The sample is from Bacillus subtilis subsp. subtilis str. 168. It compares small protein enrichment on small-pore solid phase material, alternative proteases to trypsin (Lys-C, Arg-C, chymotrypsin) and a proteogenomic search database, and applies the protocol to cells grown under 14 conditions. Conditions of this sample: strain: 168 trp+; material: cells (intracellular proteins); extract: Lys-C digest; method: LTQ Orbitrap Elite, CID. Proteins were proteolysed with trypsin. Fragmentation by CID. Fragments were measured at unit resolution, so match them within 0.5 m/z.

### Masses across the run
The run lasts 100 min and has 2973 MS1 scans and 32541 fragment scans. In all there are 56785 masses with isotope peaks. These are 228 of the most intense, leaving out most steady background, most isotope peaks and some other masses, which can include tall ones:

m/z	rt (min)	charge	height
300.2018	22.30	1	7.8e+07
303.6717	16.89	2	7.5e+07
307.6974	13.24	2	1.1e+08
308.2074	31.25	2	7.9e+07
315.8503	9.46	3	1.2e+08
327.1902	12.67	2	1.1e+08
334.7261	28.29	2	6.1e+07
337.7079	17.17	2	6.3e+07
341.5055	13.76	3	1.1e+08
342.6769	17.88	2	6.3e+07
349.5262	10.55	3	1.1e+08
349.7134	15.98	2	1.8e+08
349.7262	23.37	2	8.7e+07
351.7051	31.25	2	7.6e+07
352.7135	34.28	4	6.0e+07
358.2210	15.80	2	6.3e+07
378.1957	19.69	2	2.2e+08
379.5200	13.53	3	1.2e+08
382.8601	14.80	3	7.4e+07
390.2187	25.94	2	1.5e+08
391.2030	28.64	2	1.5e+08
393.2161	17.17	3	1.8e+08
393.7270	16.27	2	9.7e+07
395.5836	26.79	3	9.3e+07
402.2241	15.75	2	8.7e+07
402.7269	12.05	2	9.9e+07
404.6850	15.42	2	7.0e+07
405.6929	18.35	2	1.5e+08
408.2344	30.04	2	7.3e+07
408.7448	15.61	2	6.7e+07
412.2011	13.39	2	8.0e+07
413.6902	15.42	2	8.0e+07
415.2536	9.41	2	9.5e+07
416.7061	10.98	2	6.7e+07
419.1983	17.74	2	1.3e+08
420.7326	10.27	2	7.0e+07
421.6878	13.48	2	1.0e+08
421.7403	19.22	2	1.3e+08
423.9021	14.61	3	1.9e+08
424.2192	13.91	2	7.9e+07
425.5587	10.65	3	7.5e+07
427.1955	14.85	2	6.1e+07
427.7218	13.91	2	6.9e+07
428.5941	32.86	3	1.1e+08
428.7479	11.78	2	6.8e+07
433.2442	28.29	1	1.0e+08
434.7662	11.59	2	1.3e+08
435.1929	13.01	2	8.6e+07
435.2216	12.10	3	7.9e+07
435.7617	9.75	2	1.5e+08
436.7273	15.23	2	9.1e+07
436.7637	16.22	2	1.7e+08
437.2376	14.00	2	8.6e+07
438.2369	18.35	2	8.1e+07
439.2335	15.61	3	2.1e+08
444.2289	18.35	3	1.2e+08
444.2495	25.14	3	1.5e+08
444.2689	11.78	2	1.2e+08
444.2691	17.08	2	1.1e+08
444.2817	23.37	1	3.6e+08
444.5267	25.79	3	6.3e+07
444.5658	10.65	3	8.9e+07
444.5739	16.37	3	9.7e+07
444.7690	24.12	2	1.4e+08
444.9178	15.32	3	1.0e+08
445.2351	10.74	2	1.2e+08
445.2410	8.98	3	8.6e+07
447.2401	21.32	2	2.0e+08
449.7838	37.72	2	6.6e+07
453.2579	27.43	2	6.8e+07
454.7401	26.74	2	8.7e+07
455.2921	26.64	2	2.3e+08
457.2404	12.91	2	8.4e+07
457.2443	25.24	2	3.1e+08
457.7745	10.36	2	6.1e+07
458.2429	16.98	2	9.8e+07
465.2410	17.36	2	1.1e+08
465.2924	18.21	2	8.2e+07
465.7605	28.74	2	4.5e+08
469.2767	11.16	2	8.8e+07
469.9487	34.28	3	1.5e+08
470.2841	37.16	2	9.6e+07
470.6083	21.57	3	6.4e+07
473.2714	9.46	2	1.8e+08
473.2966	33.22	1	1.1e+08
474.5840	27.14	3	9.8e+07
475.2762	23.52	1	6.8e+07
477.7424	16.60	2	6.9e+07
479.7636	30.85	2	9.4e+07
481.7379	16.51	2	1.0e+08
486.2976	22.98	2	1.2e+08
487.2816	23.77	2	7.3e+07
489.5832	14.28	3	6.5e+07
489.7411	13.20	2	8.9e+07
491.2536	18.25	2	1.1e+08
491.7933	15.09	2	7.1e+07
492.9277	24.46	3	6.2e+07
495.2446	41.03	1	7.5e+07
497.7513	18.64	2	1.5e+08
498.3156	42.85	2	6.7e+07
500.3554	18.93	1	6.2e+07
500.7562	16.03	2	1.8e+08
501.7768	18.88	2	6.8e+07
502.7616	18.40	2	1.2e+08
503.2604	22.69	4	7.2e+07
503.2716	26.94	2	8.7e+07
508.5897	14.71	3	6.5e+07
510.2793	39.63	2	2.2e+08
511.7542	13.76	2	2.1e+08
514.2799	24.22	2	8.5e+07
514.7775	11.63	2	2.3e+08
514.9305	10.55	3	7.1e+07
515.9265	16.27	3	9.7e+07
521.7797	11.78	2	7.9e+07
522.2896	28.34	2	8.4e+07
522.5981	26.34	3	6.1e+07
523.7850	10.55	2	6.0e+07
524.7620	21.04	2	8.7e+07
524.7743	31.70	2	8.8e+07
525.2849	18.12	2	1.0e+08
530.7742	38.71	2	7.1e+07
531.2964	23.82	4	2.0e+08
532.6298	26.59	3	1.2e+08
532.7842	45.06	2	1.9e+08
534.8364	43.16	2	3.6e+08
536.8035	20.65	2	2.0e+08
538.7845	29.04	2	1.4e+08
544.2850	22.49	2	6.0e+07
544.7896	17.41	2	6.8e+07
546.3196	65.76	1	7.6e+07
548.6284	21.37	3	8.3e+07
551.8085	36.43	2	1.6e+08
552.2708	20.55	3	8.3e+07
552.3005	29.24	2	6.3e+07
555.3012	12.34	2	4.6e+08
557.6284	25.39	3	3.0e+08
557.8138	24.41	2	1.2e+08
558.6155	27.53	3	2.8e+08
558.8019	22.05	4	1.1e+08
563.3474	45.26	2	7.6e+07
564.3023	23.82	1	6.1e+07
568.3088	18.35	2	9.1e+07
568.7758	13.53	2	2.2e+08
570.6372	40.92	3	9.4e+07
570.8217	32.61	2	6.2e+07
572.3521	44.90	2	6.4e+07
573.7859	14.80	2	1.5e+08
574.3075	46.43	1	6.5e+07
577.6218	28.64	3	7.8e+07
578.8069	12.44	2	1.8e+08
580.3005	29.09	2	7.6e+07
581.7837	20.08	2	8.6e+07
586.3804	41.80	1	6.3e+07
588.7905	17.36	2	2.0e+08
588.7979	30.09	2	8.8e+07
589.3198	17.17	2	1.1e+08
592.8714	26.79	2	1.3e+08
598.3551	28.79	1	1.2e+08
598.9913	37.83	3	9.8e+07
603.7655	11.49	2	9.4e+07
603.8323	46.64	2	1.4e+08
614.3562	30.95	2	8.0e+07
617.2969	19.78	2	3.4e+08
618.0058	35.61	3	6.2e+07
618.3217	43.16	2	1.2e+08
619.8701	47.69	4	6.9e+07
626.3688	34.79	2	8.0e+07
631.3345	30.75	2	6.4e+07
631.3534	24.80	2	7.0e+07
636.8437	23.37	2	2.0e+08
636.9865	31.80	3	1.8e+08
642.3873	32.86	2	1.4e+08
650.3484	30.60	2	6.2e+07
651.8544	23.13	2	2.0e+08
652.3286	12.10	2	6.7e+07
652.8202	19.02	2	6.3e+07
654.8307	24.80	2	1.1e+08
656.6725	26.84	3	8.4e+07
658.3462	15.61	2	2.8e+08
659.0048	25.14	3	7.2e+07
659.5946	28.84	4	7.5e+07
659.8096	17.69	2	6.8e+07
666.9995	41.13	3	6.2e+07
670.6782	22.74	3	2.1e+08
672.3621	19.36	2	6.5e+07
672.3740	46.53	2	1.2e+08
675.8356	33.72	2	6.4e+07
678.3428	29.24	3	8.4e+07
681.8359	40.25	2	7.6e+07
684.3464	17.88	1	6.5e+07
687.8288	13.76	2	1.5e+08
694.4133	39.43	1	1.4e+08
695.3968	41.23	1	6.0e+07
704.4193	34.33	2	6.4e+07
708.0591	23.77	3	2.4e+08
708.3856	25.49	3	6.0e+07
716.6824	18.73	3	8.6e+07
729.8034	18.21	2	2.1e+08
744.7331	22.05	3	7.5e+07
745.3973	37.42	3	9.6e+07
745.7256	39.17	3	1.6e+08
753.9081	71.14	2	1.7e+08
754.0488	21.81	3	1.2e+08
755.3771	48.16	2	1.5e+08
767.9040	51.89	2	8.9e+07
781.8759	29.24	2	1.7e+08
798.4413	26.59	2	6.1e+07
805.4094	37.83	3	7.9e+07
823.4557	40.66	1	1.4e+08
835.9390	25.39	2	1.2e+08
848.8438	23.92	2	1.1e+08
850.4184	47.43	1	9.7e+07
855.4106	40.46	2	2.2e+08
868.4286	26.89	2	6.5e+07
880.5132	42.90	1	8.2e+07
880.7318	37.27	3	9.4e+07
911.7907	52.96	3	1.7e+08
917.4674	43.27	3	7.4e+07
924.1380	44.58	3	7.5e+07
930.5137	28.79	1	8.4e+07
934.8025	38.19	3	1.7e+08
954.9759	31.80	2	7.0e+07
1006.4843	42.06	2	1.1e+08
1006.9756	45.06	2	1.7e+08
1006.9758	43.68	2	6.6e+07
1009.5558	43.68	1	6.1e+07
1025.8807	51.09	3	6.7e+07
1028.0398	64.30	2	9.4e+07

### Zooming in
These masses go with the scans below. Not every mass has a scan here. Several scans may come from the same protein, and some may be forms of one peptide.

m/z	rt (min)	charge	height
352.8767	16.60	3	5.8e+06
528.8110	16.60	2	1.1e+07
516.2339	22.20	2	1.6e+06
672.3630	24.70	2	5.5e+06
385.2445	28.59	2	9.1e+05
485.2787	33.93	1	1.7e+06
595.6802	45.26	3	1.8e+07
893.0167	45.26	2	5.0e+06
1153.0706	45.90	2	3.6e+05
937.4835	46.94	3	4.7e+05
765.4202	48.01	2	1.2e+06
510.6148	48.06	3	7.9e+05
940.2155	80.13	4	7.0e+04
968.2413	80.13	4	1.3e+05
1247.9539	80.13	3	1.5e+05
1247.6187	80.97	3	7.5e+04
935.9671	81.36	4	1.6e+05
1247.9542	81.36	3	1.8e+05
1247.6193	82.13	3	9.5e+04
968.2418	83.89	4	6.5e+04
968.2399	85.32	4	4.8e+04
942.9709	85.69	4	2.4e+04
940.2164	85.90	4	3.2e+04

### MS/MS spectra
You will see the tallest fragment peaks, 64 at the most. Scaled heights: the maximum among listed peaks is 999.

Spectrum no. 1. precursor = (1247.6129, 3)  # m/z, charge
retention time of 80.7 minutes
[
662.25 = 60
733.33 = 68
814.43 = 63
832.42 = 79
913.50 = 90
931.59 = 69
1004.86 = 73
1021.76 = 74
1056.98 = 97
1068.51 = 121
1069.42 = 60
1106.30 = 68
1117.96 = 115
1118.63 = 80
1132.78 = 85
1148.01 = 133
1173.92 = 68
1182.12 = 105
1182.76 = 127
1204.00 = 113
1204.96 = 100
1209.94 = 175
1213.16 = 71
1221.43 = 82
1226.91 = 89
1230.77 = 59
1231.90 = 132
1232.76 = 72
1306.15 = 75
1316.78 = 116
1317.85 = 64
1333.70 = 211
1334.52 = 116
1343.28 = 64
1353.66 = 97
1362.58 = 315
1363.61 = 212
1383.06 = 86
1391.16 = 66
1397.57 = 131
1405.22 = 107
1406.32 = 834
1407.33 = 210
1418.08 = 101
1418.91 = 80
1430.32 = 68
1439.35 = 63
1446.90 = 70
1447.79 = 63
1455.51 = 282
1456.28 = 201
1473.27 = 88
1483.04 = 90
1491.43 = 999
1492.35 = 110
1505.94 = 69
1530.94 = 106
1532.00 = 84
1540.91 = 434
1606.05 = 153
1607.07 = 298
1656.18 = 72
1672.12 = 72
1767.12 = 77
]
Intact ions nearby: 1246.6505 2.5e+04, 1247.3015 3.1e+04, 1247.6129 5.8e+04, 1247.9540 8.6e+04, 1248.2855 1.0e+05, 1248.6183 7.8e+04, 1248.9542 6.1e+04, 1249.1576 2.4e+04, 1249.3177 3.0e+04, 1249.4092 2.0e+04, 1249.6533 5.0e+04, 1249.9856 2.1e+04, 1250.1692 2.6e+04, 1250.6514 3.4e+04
Interpretation: DGQTEMVAVSGGFVEVRPDHVTILAQAAETAEGIDK - 0.99
Protein: ATP synthase epsilon chain (atpC, P37812)
Annotated peaks: 1004.86 = y10 | 1316.78 = y13 | 1530.94 = y15 | 1767.12 = y17 | 1068.51 = y20 2+ | 1117.96 = y21 2+ | 1182.12 = y22 2+ | 1231.90 = y23 2+ | 1333.70 = y25 2+ | 1362.58 = y26 2+ | 1455.51 = y28 2+ | 1606.05 = y31 2+ | 662.25 = b6 | 832.42 = b8 | 931.59 = b9 | 1607.07 = b16 | 1056.98 = b20 2+ | 1106.30 = b21 2+ | 1213.16 = b23 2+ | 814.43 = b8-H2O | 913.50 = b9-H2O or b26 3+ | 1132.78 = y11 or b12 | 1148.01 = y33 3+ or b22-H2O 2+ | 1317.85 = y13 isotope | 1532.00 = y15 isotope

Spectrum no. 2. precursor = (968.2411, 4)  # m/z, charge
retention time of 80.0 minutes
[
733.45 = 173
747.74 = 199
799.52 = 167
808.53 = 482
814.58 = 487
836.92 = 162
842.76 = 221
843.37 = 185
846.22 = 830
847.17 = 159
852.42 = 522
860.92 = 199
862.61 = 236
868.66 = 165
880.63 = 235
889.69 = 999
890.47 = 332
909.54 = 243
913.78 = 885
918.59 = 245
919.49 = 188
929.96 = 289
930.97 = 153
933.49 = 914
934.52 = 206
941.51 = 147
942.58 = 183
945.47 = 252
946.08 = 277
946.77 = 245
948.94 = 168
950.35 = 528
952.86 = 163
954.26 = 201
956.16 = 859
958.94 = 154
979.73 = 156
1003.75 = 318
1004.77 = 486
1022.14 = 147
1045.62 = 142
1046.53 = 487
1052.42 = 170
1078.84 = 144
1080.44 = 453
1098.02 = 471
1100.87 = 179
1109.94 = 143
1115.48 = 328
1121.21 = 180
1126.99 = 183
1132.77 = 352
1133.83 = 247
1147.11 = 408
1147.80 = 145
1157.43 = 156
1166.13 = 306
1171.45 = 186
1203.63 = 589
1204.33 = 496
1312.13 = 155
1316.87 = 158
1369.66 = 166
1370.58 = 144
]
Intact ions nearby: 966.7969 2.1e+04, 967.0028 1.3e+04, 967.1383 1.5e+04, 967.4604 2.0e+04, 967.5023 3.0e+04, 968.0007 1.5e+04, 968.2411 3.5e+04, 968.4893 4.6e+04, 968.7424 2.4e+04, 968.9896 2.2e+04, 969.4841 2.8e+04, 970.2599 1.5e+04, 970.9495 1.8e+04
Interpretation: KDGQTEMVAVSGGFVEVRPDHVTILAQAAETAEGIDK with an M+1 precursor - 0.35; or another sequence or form - 0.65
Protein: ATP synthase epsilon chain (atpC, P37812), if the peptide is right
Annotated peaks: 733.45 = y7 | 862.61 = y8 | 933.49 = y9 | 1004.77 = y10 | 1132.77 = y11 | 1316.87 = y13 | 941.51 = y18 2+ | 946.08 = b18 2+ | 1052.42 = b20 2+ | 1369.66 = b26 2+ | 956.16 = b27 3+ | 1046.53 = b30 3+ | 942.58 = b9-H2O | 1203.63 = y12 or b12 | 934.52 = y9 isotope | 1133.83 = y11 isotope

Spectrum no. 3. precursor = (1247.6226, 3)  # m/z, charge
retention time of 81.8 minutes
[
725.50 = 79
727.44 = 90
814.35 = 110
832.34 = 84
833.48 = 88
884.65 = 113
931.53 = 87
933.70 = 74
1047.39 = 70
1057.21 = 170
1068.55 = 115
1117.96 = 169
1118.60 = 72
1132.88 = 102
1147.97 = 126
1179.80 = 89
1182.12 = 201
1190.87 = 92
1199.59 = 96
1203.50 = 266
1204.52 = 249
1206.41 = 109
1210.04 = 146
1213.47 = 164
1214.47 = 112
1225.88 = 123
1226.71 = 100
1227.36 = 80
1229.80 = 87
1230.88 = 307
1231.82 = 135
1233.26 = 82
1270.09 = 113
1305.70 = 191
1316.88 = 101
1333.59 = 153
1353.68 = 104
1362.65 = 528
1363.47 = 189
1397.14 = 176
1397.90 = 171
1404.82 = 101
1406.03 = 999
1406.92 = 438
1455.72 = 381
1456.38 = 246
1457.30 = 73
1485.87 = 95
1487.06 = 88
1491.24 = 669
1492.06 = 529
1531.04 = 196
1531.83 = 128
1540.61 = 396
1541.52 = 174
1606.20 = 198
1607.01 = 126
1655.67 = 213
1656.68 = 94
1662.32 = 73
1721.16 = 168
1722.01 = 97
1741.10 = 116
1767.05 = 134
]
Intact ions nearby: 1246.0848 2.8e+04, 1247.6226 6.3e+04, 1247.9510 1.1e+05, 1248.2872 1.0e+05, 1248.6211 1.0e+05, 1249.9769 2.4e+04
Same precursor as scan 1. Shared peaks include that scan's y17, y20 2+, y21 2+, y22 2+, y25 2+, y26 2+, y28 2+ and y31 2+.
Interpretation: DGQTEMVAVSGGFVEVRPDHVTILAQAAETAEGIDK - 0.99
Protein: ATP synthase epsilon chain (atpC, P37812)
Annotated peaks: 933.70 = y9 | 1203.50 = y12 | 1316.88 = y13 | 1767.05 = y17 | 1068.55 = y20 2+ | 1117.96 = y21 2+ | 1182.12 = y22 2+ | 1333.59 = y25 2+ | 1362.65 = y26 2+ | 1406.03 = y27 2+ | 1455.72 = y28 2+ | 1491.24 = y29 2+ | 1540.61 = y30 2+ | 1606.20 = y31 2+ | 1721.16 = y33 2+ | 832.34 = b8 | 931.53 = b9 | 1213.47 = b23 2+ | 1270.09 = b24 2+ | 1404.82 = b27 2+ | 1655.67 = b32 2+ | 1662.32 = y32-NH3 2+ | 814.35 = b8-H2O | 1204.52 = y12 isotope

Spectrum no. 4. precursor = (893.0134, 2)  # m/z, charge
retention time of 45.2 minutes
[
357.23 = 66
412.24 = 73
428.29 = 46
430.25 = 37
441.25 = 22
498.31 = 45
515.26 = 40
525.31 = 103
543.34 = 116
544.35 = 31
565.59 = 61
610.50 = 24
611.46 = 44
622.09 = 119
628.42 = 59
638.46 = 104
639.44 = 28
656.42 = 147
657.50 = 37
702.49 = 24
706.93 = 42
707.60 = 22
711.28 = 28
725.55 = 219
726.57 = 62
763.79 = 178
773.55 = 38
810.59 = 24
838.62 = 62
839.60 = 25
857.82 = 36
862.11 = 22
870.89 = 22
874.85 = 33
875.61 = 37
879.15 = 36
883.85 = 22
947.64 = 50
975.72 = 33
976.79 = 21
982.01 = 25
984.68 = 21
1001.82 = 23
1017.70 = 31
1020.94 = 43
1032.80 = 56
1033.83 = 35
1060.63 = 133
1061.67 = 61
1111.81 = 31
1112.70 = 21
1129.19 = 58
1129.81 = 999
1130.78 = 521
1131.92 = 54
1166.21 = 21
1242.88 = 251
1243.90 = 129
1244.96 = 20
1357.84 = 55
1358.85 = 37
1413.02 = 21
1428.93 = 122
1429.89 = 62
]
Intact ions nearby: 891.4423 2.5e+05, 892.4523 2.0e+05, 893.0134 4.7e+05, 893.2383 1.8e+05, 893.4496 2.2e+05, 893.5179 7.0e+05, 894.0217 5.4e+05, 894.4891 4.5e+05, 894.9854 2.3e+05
Interpretation: SGDLGILPGHIPTVAPLK - 0.99
Protein: ATP synthase epsilon chain (atpC, P37812)
Annotated peaks: 357.23 = y3 | 428.29 = y4 | 725.55 = y7 | 838.62 = y8 | 975.72 = y9 | 1032.80 = y10 | 1129.81 = y11 | 1242.88 = y12 | 622.09 = y12 2+ | 1413.02 = y14 | 430.25 = b5 | 543.34 = b6 | 656.42 = b7 | 810.59 = b9 | 947.64 = b10 | 1060.63 = b11 | 1357.84 = b14 | 1428.93 = b15 | 610.50 = y6-H2O | 611.46 = y6-NH3 | 1111.81 = y11-H2O | 412.24 = b5-H2O | 525.31 = b6-H2O | 638.46 = b7-H2O | 763.79 = y15 2+ or b16 2+ | 544.35 = b6 isotope | 657.50 = b7 isotope | 726.57 = y7 isotope | 839.60 = y8 isotope | 976.79 = y9 isotope | 1033.83 = y10 isotope | 1061.67 = b11 isotope | 1130.78 = y11 isotope | 1243.90 = y12 isotope | 1358.85 = b14 isotope | 1429.89 = b15 isotope

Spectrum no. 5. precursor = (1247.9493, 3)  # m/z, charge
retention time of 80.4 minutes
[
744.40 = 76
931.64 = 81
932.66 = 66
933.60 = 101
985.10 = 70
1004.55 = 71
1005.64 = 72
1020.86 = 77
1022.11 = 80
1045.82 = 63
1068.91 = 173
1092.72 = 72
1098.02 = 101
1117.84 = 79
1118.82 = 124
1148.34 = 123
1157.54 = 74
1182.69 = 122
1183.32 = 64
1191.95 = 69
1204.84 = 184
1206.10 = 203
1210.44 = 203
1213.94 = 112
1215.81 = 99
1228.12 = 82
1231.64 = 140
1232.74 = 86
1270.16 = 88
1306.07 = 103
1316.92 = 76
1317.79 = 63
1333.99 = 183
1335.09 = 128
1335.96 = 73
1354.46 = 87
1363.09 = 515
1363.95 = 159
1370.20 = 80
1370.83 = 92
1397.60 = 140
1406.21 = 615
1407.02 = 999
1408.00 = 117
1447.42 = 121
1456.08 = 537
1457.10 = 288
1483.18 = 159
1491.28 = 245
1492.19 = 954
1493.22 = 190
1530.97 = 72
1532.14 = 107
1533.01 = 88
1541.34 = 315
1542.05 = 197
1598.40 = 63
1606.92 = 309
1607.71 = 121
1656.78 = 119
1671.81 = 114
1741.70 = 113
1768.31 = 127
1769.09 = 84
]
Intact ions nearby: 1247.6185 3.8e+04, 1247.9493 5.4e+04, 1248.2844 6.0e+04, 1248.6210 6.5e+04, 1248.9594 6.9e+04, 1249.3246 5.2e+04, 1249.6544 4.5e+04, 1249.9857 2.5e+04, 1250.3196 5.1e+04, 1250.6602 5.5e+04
Interpretation: DGQTEMVAVSGGFVEVRPDHVTILAQ(+0.98)AAETAEGIDK - 0.30; or another sequence or form - 0.70
Protein: ATP synthase epsilon chain (atpC, P37812), if the peptide is right
Annotated peaks: 933.60 = y9 | 1004.55 = y10 | 1204.84 = y12 | 1768.31 = y17 | 1068.91 = y20 2+ | 1182.69 = y22 2+ | 1306.07 = y24 2+ | 1363.09 = y26 2+ | 1406.21 = y27 2+ | 1456.08 = y28 2+ | 1491.28 = y29 2+ | 931.64 = b9 | 744.40 = b7-NH3 | 1532.14 = y15 or y30-H2O 2+

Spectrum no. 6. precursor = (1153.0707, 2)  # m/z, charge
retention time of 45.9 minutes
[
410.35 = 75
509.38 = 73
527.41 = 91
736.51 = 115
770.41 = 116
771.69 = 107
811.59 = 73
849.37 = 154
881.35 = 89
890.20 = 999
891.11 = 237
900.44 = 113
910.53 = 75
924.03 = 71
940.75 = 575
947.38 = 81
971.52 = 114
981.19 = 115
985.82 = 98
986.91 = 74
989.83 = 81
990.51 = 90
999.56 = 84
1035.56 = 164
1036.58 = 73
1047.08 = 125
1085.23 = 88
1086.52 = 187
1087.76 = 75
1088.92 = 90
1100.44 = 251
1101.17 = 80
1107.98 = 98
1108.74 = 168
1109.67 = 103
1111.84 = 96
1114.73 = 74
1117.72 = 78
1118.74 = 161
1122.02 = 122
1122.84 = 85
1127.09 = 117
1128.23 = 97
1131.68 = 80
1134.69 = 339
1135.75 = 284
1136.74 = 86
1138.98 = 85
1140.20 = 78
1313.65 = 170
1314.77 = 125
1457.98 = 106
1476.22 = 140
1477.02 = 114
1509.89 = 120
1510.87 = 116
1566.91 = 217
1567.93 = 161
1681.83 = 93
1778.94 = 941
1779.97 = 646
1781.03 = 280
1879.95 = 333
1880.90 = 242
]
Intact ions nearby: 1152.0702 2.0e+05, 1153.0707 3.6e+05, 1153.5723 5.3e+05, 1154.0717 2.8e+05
Interpretation: VNIVTPDGPVYDADIEM(+15.99)VSVR - 0.99
Protein: ATP synthase epsilon chain (atpC, P37812)
Annotated peaks: 736.51 = y6 | 849.37 = y7 | 1035.56 = y9 | 1313.65 = y11 | 1509.89 = y13 | 1566.91 = y14 | 1681.83 = y15 | 1778.94 = y16 | 890.20 = y16 2+ | 1879.95 = y17 | 940.75 = y17 2+ | 527.41 = b5 | 981.19 = y18-H2O 2+ | 509.38 = b5-H2O | 1036.58 = y9 isotope | 1314.77 = y11 isotope | 1510.87 = y13 isotope | 1567.93 = y14 isotope | 1779.97 = y16 isotope | 1880.90 = y17 isotope

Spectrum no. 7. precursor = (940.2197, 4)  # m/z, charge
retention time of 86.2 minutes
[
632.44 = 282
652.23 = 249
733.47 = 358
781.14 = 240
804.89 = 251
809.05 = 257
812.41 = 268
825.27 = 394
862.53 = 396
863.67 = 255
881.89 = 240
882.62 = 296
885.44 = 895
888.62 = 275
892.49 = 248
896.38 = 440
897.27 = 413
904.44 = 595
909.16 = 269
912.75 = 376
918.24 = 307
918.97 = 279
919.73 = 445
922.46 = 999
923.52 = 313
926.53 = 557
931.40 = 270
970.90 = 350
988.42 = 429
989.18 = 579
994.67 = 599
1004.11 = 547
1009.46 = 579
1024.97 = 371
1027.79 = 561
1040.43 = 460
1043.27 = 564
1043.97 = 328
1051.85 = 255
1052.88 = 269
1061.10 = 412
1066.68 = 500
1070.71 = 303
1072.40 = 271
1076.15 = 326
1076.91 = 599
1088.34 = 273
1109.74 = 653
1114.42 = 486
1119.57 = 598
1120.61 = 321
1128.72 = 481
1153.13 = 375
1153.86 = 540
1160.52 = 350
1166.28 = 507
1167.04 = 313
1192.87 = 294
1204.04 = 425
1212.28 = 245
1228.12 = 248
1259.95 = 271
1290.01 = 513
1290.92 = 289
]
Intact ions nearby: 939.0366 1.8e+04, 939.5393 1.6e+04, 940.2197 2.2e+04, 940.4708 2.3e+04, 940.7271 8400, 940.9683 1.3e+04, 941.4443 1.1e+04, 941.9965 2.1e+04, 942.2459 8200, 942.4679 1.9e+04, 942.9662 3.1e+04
Interpretation: none found

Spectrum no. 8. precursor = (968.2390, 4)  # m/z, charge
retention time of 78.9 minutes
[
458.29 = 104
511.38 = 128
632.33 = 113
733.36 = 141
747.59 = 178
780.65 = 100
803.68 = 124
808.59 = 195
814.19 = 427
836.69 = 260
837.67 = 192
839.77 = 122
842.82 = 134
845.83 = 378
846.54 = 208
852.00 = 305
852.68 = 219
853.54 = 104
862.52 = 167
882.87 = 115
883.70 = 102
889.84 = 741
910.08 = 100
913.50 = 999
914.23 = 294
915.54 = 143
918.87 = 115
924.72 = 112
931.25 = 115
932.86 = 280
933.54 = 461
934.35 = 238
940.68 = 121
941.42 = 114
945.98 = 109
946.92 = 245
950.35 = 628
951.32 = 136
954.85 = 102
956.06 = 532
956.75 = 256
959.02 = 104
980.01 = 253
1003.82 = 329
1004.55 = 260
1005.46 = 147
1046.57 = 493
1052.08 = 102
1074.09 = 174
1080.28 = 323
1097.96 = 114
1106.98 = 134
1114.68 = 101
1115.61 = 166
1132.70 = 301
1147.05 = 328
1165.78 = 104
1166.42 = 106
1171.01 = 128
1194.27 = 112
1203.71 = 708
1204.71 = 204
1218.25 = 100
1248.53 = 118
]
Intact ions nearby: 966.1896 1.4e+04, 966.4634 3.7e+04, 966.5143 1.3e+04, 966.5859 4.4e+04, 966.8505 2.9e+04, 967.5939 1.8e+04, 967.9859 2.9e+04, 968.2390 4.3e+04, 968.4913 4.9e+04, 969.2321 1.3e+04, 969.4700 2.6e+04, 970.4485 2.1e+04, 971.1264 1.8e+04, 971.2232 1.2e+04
Interpretation: KDGQTEMVAVSGGFVEVRPDHVTILAQAAETAEGIDK with an M+1 precursor - 0.85; or another sequence or form - 0.15
Protein: ATP synthase epsilon chain (atpC, P37812)
Annotated peaks: 632.33 = y6 | 733.36 = y7 | 862.52 = y8 | 933.54 = y9 | 1004.55 = y10 | 1132.70 = y11 | 945.98 = b18 2+ | 1052.08 = b20 2+ | 814.19 = b23 3+ | 852.00 = b24 3+ | 913.50 = b26 3+ | 956.06 = b27 3+ | 1046.57 = b30 3+ | 1080.28 = b31 3+ | 915.54 = y9-H2O | 1114.68 = y11-H2O | 1115.61 = y11-NH3 | 889.84 = y25 3+ or b25 3+ | 1203.71 = y12 or b12 | 934.35 = y9 isotope | 1005.46 = y10 isotope

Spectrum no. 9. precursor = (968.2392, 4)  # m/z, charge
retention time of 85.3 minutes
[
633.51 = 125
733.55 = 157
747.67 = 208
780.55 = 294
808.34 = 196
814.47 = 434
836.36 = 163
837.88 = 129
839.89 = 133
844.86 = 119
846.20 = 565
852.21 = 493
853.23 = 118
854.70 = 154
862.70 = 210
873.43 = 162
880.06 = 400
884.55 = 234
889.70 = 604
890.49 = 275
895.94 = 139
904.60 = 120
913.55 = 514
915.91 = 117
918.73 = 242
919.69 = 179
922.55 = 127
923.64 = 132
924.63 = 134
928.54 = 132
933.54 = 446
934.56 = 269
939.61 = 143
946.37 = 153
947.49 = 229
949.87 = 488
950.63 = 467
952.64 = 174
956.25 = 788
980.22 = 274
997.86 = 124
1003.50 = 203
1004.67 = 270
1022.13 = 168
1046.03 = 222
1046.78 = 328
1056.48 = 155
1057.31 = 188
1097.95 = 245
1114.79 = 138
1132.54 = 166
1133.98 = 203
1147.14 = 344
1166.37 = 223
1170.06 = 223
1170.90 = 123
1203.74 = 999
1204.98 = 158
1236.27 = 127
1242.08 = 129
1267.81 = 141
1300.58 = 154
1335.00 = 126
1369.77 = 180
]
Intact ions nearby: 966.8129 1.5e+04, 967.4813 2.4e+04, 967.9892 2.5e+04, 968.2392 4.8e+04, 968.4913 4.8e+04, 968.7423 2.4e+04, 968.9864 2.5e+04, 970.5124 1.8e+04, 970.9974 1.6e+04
Interpretation: KDGQTEMVAVSGGFVEVRPDHVTILAQAAETAEGIDK with an M+1 precursor - 0.75; or KDGQ(+0.98)TEMVAVSGGFVEVRPDHVTILAQAAETAEGIDK - 0.10; or another sequence or form - 0.15
Protein: ATP synthase epsilon chain (atpC, P37812)
Annotated peaks, assuming the first: 733.55 = y7 | 862.70 = y8 | 933.54 = y9 | 1004.67 = y10 | 1132.54 = y11 | 946.37 = b18 2+ | 814.47 = b23 3+ | 852.21 = b24 3+ | 913.55 = b26 3+ | 956.25 = b27 3+ | 1203.74 = y12 or b12 | 934.56 = y9 isotope

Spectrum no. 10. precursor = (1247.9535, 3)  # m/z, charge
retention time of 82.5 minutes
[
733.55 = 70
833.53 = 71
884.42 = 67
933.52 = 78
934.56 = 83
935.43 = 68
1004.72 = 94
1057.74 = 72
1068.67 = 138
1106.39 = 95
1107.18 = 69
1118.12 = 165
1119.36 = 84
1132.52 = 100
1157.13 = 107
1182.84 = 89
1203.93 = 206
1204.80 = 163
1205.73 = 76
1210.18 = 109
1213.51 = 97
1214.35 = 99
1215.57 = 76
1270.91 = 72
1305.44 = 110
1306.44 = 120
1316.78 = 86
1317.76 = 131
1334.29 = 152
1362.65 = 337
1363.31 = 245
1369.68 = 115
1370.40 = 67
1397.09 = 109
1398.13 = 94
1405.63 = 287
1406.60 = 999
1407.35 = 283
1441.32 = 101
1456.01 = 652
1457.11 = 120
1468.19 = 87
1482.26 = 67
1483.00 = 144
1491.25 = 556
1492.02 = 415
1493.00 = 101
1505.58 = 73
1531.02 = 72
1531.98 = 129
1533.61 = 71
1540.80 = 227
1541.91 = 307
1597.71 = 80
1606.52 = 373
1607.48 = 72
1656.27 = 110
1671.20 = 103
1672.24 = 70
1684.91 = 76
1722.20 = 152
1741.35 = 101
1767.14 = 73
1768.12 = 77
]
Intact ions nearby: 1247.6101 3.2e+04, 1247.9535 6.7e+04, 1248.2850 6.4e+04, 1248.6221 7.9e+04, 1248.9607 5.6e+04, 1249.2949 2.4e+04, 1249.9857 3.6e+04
Relative to scan 3, this peptide measures about 0.99 Da heavier. Shared peaks include scan 3's y9, y20 2+, y21 2+, y26 2+, y28 2+, y29 2+, y30 2+ and y31 2+.
Interpretation: DGQTEMVAVSGGFVEVRPDHVTILAQ(+0.98)AAETAEGIDK - 0.65; or DGQTEMVAVSGGFVEVR(+0.98)PDHVTILAQAAETAEGIDK - 0.05; or another sequence or form - 0.30
Positional isomers that this scan does not fully resolve.
Protein: ATP synthase epsilon chain (atpC, P37812), if the peptide is right
Annotated peaks, assuming the first: 733.55 = y7 | 933.52 = y9 | 1004.72 = y10 | 1317.76 = y13 | 1531.98 = y15 | 1068.67 = y20 2+ | 1118.12 = y21 2+ | 1182.84 = y22 2+ | 1334.29 = y25 2+ | 1362.65 = y26 2+ | 1406.60 = y27 2+ | 1456.01 = y28 2+ | 1491.25 = y29 2+ | 1540.80 = y30 2+ | 1606.52 = y31 2+ | 1671.20 = y32 2+ | 1132.52 = b12 | 1106.39 = b21 2+ | 1213.51 = b23 2+ | 1305.44 = b25 2+ | 1369.68 = b26 2+ | 1405.63 = b27 2+ | 1505.58 = b29 2+ | 1656.27 = b32 2+

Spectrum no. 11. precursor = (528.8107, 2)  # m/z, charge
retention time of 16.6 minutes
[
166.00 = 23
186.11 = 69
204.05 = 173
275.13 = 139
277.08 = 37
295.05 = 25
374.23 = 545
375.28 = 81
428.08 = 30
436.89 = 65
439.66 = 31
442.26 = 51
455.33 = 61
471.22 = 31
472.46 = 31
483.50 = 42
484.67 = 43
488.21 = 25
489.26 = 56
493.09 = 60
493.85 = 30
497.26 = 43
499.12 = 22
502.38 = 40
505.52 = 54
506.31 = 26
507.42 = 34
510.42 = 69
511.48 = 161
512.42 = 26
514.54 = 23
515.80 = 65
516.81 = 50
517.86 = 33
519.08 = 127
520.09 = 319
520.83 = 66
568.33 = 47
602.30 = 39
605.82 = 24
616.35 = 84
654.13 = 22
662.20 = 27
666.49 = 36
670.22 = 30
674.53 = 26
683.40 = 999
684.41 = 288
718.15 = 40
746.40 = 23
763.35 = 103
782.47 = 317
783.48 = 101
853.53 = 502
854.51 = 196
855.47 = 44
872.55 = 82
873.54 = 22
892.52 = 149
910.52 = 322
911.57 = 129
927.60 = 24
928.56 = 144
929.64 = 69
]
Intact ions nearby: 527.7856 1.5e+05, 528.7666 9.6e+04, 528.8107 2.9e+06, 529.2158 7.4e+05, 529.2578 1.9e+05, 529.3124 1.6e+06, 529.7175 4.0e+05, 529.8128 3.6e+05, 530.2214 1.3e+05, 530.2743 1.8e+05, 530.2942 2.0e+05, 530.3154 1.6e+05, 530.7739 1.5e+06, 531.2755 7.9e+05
Interpretation: ALNRLDVAGK - 0.99
Protein: ATP synthase epsilon chain (atpC, P37812)
Annotated peaks: 204.05 = y2 | 275.13 = y3 | 374.23 = y4 | 489.26 = y5 | 602.30 = y6 | 872.55 = y8 | 455.33 = b4 | 568.33 = b5 | 683.40 = b6 | 782.47 = b7 | 853.53 = b8 | 910.52 = b9 | 186.11 = y2-H2O | 471.22 = y5-H2O | 892.52 = b9-H2O | 520.09 = parent-H2O 2+ | 375.28 = y4 isotope | 684.41 = b6 isotope | 783.48 = b7 isotope | 873.54 = y8 isotope | 911.57 = b9 isotope

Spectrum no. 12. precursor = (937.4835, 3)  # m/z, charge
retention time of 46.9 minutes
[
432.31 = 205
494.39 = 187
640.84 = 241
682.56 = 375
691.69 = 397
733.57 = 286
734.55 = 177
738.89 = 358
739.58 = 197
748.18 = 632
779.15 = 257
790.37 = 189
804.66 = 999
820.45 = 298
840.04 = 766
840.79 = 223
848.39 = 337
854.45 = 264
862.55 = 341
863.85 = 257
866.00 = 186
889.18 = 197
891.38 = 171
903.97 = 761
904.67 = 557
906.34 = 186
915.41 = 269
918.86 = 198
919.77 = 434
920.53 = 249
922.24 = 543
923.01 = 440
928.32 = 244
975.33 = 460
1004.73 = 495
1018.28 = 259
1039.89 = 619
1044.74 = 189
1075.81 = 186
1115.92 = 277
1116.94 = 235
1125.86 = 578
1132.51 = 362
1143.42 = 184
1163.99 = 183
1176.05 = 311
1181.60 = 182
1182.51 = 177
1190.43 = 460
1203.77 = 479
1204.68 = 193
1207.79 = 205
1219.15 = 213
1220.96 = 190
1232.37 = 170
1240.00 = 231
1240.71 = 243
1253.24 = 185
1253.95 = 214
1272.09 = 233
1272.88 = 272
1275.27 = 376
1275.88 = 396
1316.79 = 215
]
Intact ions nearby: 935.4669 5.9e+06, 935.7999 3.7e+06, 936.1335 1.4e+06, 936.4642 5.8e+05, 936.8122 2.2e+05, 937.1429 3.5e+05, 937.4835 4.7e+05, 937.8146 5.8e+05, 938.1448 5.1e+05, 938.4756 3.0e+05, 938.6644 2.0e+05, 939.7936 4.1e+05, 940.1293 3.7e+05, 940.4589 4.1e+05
Against scan 1, the neutral mass is about 930.39 Da lighter. The peaks in common include scan 1's y10 and y13. Moved by the same mass, divided by the ion's charge: scan 1's b23 2+ to 748.18 (b14 2+ here).
Interpretation: SGGFVEVRPDHVTILAQAAETAEGIDK - 0.99
Protein: ATP synthase epsilon chain (atpC, P37812)
Annotated peaks: 432.31 = y4 | 733.57 = y7 | 862.55 = y8 | 1004.73 = y10 | 1203.77 = y12 | 1316.79 = y13 | 1044.74 = b10 | 691.69 = b13 2+ | 748.18 = b14 2+ | 804.66 = b15 2+ | 840.04 = b16 2+ | 903.97 = b17 2+ | 975.33 = b19 2+ | 1039.89 = b20 2+ | 1125.86 = b22 2+ | 1190.43 = b23 2+ | 1275.27 = b25 2+ | 734.55 = y7 isotope | 1204.68 = y12 isotope

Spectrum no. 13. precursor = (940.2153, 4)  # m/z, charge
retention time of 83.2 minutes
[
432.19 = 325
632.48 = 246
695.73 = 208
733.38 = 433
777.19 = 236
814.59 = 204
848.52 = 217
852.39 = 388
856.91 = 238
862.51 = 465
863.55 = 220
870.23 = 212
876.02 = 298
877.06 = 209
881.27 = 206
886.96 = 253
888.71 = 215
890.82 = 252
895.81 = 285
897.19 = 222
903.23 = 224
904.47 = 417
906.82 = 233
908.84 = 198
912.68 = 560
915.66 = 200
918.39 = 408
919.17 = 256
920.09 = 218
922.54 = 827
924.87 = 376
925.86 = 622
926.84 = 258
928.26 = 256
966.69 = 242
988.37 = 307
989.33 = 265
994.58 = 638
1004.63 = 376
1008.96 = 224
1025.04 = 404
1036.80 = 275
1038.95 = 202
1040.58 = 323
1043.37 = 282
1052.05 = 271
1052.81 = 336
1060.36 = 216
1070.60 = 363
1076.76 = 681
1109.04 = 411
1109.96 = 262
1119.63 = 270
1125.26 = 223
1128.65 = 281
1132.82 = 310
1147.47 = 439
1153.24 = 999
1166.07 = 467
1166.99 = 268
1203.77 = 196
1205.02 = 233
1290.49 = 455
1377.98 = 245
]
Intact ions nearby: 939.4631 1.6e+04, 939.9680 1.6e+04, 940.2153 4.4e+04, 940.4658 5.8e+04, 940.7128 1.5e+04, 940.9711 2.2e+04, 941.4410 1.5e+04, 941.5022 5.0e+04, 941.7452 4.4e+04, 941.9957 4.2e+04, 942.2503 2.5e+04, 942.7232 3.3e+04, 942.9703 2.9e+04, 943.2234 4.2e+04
Interpretation: DGQTEM(+15.99)VAVSGGFVEVRPDHVTILAQAAETAEGIDK with an M+1 precursor - 0.85; or another sequence or form - 0.15
Protein: ATP synthase epsilon chain (atpC, P37812)
Annotated peaks: 432.19 = y4 | 632.48 = y6 | 733.38 = y7 | 862.51 = y8 | 1004.63 = y10 | 1132.82 = y11 | 1203.77 = y12 | 908.84 = y26 3+ | 994.58 = y29 3+ | 1119.63 = y32 3+ | 1153.24 = y33 3+ | 848.52 = b8 | 814.59 = b23 3+ | 852.39 = b24 3+ | 876.02 = b25 3+ | 1166.07 = b34 3+ | 777.19 = b7 or b22 3+ | 863.55 = y8 isotope

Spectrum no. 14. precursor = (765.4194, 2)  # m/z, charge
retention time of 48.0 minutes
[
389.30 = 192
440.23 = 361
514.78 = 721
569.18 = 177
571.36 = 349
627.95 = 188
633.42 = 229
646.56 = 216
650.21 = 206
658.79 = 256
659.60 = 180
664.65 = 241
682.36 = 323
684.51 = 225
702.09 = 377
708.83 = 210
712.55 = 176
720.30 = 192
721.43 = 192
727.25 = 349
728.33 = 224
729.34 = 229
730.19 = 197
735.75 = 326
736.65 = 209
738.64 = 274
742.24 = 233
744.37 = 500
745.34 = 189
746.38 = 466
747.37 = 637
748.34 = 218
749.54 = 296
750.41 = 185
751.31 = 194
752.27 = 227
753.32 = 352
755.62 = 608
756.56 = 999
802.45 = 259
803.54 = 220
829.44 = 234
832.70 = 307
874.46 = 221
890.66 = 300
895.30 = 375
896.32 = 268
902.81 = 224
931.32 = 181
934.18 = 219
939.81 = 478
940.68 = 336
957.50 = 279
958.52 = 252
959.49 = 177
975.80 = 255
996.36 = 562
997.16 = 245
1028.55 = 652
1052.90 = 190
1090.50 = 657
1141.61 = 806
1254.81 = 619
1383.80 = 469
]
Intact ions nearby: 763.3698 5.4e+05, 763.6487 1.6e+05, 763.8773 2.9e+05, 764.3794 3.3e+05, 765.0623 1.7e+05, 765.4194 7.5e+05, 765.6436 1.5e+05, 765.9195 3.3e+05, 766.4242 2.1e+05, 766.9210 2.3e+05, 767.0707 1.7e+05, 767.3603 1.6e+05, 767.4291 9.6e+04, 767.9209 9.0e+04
Interpretation: RPADELFQALLEK - 0.99
Protein: Histidinol-phosphate aminotransferase (hisC, P17731)
Annotated peaks: 389.30 = y3 | 1090.50 = y9 | 440.23 = b4 | 569.18 = b5 | 682.36 = b6 | 829.44 = b7 | 957.50 = b8 | 1028.55 = b9 | 514.78 = b9 2+ | 1141.61 = b10 | 571.36 = b10 2+ | 1254.81 = b11 | 627.95 = b11 2+ | 1383.80 = b12 | 756.56 = parent-H2O 2+

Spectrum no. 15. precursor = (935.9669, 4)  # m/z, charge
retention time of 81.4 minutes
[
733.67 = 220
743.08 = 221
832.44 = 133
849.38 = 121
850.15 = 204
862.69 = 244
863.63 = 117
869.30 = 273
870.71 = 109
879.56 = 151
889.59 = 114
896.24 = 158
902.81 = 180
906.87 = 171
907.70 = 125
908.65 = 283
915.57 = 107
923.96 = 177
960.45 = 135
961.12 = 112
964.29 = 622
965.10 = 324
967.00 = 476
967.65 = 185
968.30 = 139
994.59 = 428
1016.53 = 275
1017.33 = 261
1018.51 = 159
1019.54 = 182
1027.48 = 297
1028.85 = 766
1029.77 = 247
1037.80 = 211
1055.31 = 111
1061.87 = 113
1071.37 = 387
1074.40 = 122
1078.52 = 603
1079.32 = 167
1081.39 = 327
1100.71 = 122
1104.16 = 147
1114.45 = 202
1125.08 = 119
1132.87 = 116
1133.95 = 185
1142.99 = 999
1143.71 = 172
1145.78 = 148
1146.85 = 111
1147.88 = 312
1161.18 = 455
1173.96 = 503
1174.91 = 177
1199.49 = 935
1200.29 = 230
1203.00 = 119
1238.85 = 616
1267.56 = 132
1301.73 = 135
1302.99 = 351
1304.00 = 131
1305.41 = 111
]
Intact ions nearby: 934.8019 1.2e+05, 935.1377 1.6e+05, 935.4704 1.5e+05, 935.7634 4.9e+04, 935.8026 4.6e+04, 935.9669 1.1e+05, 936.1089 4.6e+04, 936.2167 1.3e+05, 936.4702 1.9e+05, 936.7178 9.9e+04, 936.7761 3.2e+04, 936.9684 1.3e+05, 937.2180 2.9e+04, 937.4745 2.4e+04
Interpretation: DGQTEMVAVSGGFVEVRPDHVTILAQAAETAEGIDK - 0.90
Protein: ATP synthase epsilon chain (atpC, P37812)
Annotated peaks: 832.44 = b8 | 870.71 = y24 3+ or b25 3+ | 1147.88 = y33 3+ or b22-H2O 2+ | 1305.41 = y24 2+ or b25 2+

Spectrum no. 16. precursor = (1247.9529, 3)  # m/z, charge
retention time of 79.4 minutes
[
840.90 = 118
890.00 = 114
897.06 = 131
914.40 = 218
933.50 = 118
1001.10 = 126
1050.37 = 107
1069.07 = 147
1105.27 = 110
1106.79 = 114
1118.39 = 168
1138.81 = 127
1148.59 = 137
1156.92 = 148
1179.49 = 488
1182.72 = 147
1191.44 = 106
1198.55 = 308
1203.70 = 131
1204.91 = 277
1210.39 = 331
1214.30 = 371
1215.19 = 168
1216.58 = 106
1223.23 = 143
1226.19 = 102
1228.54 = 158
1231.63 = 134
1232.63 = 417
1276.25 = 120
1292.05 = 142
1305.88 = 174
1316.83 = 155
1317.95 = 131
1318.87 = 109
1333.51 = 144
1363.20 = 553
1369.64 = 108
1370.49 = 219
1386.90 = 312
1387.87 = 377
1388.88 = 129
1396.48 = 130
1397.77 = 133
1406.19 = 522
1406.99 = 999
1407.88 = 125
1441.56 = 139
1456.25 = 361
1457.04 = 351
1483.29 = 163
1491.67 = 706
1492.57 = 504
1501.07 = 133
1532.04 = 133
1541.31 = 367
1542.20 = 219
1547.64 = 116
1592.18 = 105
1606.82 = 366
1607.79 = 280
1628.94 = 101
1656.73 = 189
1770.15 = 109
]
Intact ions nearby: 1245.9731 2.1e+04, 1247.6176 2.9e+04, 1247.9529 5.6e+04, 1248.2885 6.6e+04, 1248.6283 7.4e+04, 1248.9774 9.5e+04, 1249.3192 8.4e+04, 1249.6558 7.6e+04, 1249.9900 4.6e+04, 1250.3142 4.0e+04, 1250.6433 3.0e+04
Interpretation: DGQTEMVAVSGGFVEVRPDHVTILAQ(+0.98)AAETAEGIDK - 0.30; or DGQTEMVAVSGGFVEVR(+0.98)PDHVTILAQAAETAEGIDK - 0.15; or DGQTEMVAVSGGFVEVRPDHVTILAQAAETAEGIDK with an M+1 precursor - 0.05; or another sequence or form - 0.50
Protein: ATP synthase epsilon chain (atpC, P37812), if the peptide is right
Annotated peaks, assuming the first: 933.50 = y9 | 1118.39 = y21 2+ | 1182.72 = y22 2+ | 1232.63 = y23 2+ | 1305.88 = y24 2+ | 890.00 = y25 3+ | 1406.19 = y27 2+ | 1491.67 = y29 2+ | 1156.92 = b22 2+ | 1369.64 = b26 2+ | 914.40 = b9-NH3 | 1606.82 = b16 or y31 2+

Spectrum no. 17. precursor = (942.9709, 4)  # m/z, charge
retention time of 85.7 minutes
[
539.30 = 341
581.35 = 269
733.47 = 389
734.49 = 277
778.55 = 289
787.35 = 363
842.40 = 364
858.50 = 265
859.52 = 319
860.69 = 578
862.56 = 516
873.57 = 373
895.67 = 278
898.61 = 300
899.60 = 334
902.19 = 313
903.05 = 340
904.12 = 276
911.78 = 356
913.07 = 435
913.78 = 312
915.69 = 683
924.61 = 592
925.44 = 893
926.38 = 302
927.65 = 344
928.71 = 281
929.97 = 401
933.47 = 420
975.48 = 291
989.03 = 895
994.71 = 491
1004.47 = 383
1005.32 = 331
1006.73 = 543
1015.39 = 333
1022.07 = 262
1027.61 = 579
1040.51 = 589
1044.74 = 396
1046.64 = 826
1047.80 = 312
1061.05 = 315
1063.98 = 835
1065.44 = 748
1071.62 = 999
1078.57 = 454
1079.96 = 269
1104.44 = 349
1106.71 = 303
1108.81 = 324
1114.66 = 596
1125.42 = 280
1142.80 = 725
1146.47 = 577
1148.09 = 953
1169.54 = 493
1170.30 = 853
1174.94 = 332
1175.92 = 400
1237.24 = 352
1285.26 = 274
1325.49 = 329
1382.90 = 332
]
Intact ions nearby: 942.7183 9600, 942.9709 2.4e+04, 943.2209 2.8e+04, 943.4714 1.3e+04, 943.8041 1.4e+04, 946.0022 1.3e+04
Interpretation: no confident match

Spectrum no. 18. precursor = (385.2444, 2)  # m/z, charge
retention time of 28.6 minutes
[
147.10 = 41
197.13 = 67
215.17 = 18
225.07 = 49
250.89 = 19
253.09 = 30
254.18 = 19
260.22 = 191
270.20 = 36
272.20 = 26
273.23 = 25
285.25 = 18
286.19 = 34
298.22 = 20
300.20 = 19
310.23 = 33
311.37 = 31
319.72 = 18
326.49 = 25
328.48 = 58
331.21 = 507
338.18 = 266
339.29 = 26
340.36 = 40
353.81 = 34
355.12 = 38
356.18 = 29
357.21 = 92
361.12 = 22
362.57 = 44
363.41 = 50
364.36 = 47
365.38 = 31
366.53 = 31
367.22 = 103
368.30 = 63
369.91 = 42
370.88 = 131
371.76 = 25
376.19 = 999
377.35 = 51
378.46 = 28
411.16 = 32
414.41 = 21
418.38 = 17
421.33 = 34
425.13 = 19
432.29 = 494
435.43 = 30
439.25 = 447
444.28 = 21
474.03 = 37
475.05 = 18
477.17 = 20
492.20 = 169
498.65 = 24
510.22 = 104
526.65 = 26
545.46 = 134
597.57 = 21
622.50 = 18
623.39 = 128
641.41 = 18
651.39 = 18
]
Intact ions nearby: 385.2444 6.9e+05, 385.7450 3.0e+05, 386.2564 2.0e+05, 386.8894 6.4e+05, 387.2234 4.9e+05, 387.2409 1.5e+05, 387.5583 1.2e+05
Interpretation: (-17.03)-QIITAIK - 0.50; or (-17.03)-QLLTAIK - 0.50
Leucine and isoleucine cannot be told apart here.
Protein: RNA polymerase sigma-H factor (sigH, P17869) (or a close relative)
Annotated peaks, assuming the first: 147.10 = y1 | 260.22 = y2 | 331.21 = y3 | 432.29 = y4 | 545.46 = y5 | 225.07 = b2 | 338.18 = b3 | 439.25 = b4 | 510.22 = b5 | 623.39 = b6 | 421.33 = b4-H2O | 492.20 = b5-H2O | 197.13 = a2 | 310.23 = a3 | 376.19 = parent-H2O 2+

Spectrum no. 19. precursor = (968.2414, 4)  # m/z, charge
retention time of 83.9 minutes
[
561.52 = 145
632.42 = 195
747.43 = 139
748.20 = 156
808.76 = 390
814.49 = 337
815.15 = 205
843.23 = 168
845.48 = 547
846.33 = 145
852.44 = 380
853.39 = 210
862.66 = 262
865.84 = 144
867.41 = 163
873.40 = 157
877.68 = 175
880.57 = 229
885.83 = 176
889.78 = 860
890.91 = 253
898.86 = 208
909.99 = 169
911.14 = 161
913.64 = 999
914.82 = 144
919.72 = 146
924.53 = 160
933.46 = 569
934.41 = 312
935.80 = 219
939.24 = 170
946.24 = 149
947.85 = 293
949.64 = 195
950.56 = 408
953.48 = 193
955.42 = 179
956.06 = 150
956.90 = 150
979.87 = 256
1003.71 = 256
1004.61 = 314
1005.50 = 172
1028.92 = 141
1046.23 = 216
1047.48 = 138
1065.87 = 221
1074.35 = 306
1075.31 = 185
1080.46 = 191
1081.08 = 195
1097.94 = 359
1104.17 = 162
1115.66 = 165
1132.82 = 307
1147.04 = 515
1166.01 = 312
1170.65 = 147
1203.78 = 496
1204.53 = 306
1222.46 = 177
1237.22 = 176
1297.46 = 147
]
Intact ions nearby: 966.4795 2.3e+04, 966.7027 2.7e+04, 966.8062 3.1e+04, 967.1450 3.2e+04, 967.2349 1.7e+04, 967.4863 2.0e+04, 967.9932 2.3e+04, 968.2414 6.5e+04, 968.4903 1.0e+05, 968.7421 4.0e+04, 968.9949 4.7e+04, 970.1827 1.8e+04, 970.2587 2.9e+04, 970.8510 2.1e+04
Interpretation: KDGQTEMVAVSGGFVEVRPDHVTILAQAAETAEGIDK with an M+1 precursor - 0.90
Protein: ATP synthase epsilon chain (atpC, P37812)
Annotated peaks: 561.52 = y5 | 632.42 = y6 | 862.66 = y8 | 933.46 = y9 | 1004.61 = y10 | 1132.82 = y11 | 946.24 = b18 2+ | 814.49 = b23 3+ | 1166.01 = b34 3+ | 1203.78 = y12 or b12 | 934.41 = y9 isotope | 1005.50 = y10 isotope

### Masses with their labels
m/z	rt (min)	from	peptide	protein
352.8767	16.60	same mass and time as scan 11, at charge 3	ALNRLDVAGK	atpC
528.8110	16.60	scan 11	ALNRLDVAGK	atpC
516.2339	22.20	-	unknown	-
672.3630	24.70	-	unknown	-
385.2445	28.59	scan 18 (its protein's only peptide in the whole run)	(-17.03)-QIITAIK (I or L uncertain)	sigH (or a close relative) (rests on one peptide)
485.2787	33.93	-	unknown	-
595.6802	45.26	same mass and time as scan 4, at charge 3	SGDLGILPGHIPTVAPLK	atpC
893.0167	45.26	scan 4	SGDLGILPGHIPTVAPLK	atpC
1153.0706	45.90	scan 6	VNIVTPDGPVYDADIEM(+15.99)VSVR	atpC
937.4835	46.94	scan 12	SGGFVEVRPDHVTILAQAAETAEGIDK	atpC
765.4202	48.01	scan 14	RPADELFQALLEK	hisC
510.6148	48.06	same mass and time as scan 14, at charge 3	RPADELFQALLEK	hisC
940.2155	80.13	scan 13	DGQTEM(+15.99)VAVSGGFVEVRPDHVTILAQAAETAEGIDK with an M+1 precursor	atpC
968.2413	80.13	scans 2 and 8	KDGQTEMVAVSGGFVEVRPDHVTILAQAAETAEGIDK with an M+1 precursor	atpC
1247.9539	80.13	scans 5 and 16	DGQTEMVAVSGGFVEVRPDHVTILAQ(+0.98)AAETAEGIDK (only a guess)	atpC, if the peptide is right
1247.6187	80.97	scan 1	DGQTEMVAVSGGFVEVRPDHVTILAQAAETAEGIDK	atpC
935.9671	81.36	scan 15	DGQTEMVAVSGGFVEVRPDHVTILAQAAETAEGIDK	atpC
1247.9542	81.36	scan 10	DGQTEMVAVSGGFVEVRPDHVTILAQ(+0.98)AAETAEGIDK (uncertain)	atpC, if the peptide is right
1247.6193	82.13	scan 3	DGQTEMVAVSGGFVEVRPDHVTILAQAAETAEGIDK	atpC
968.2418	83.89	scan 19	KDGQTEMVAVSGGFVEVRPDHVTILAQAAETAEGIDK with an M+1 precursor	atpC
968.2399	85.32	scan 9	KDGQTEMVAVSGGFVEVRPDHVTILAQAAETAEGIDK with an M+1 precursor (modification uncertain)	atpC
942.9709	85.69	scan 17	unknown	-
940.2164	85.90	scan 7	unknown	-

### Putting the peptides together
- Scans 1, 3, 4, 6, 8, 9, 11, 12, 13, 15 and 19: 6 peptides of ATP synthase epsilon chain (atpC, P37812). These scans cover residues 6-26, 29-46, 54-90 and 123-132 of its 132 residues. Scans 2, 5, 10 and 16 may belong here too.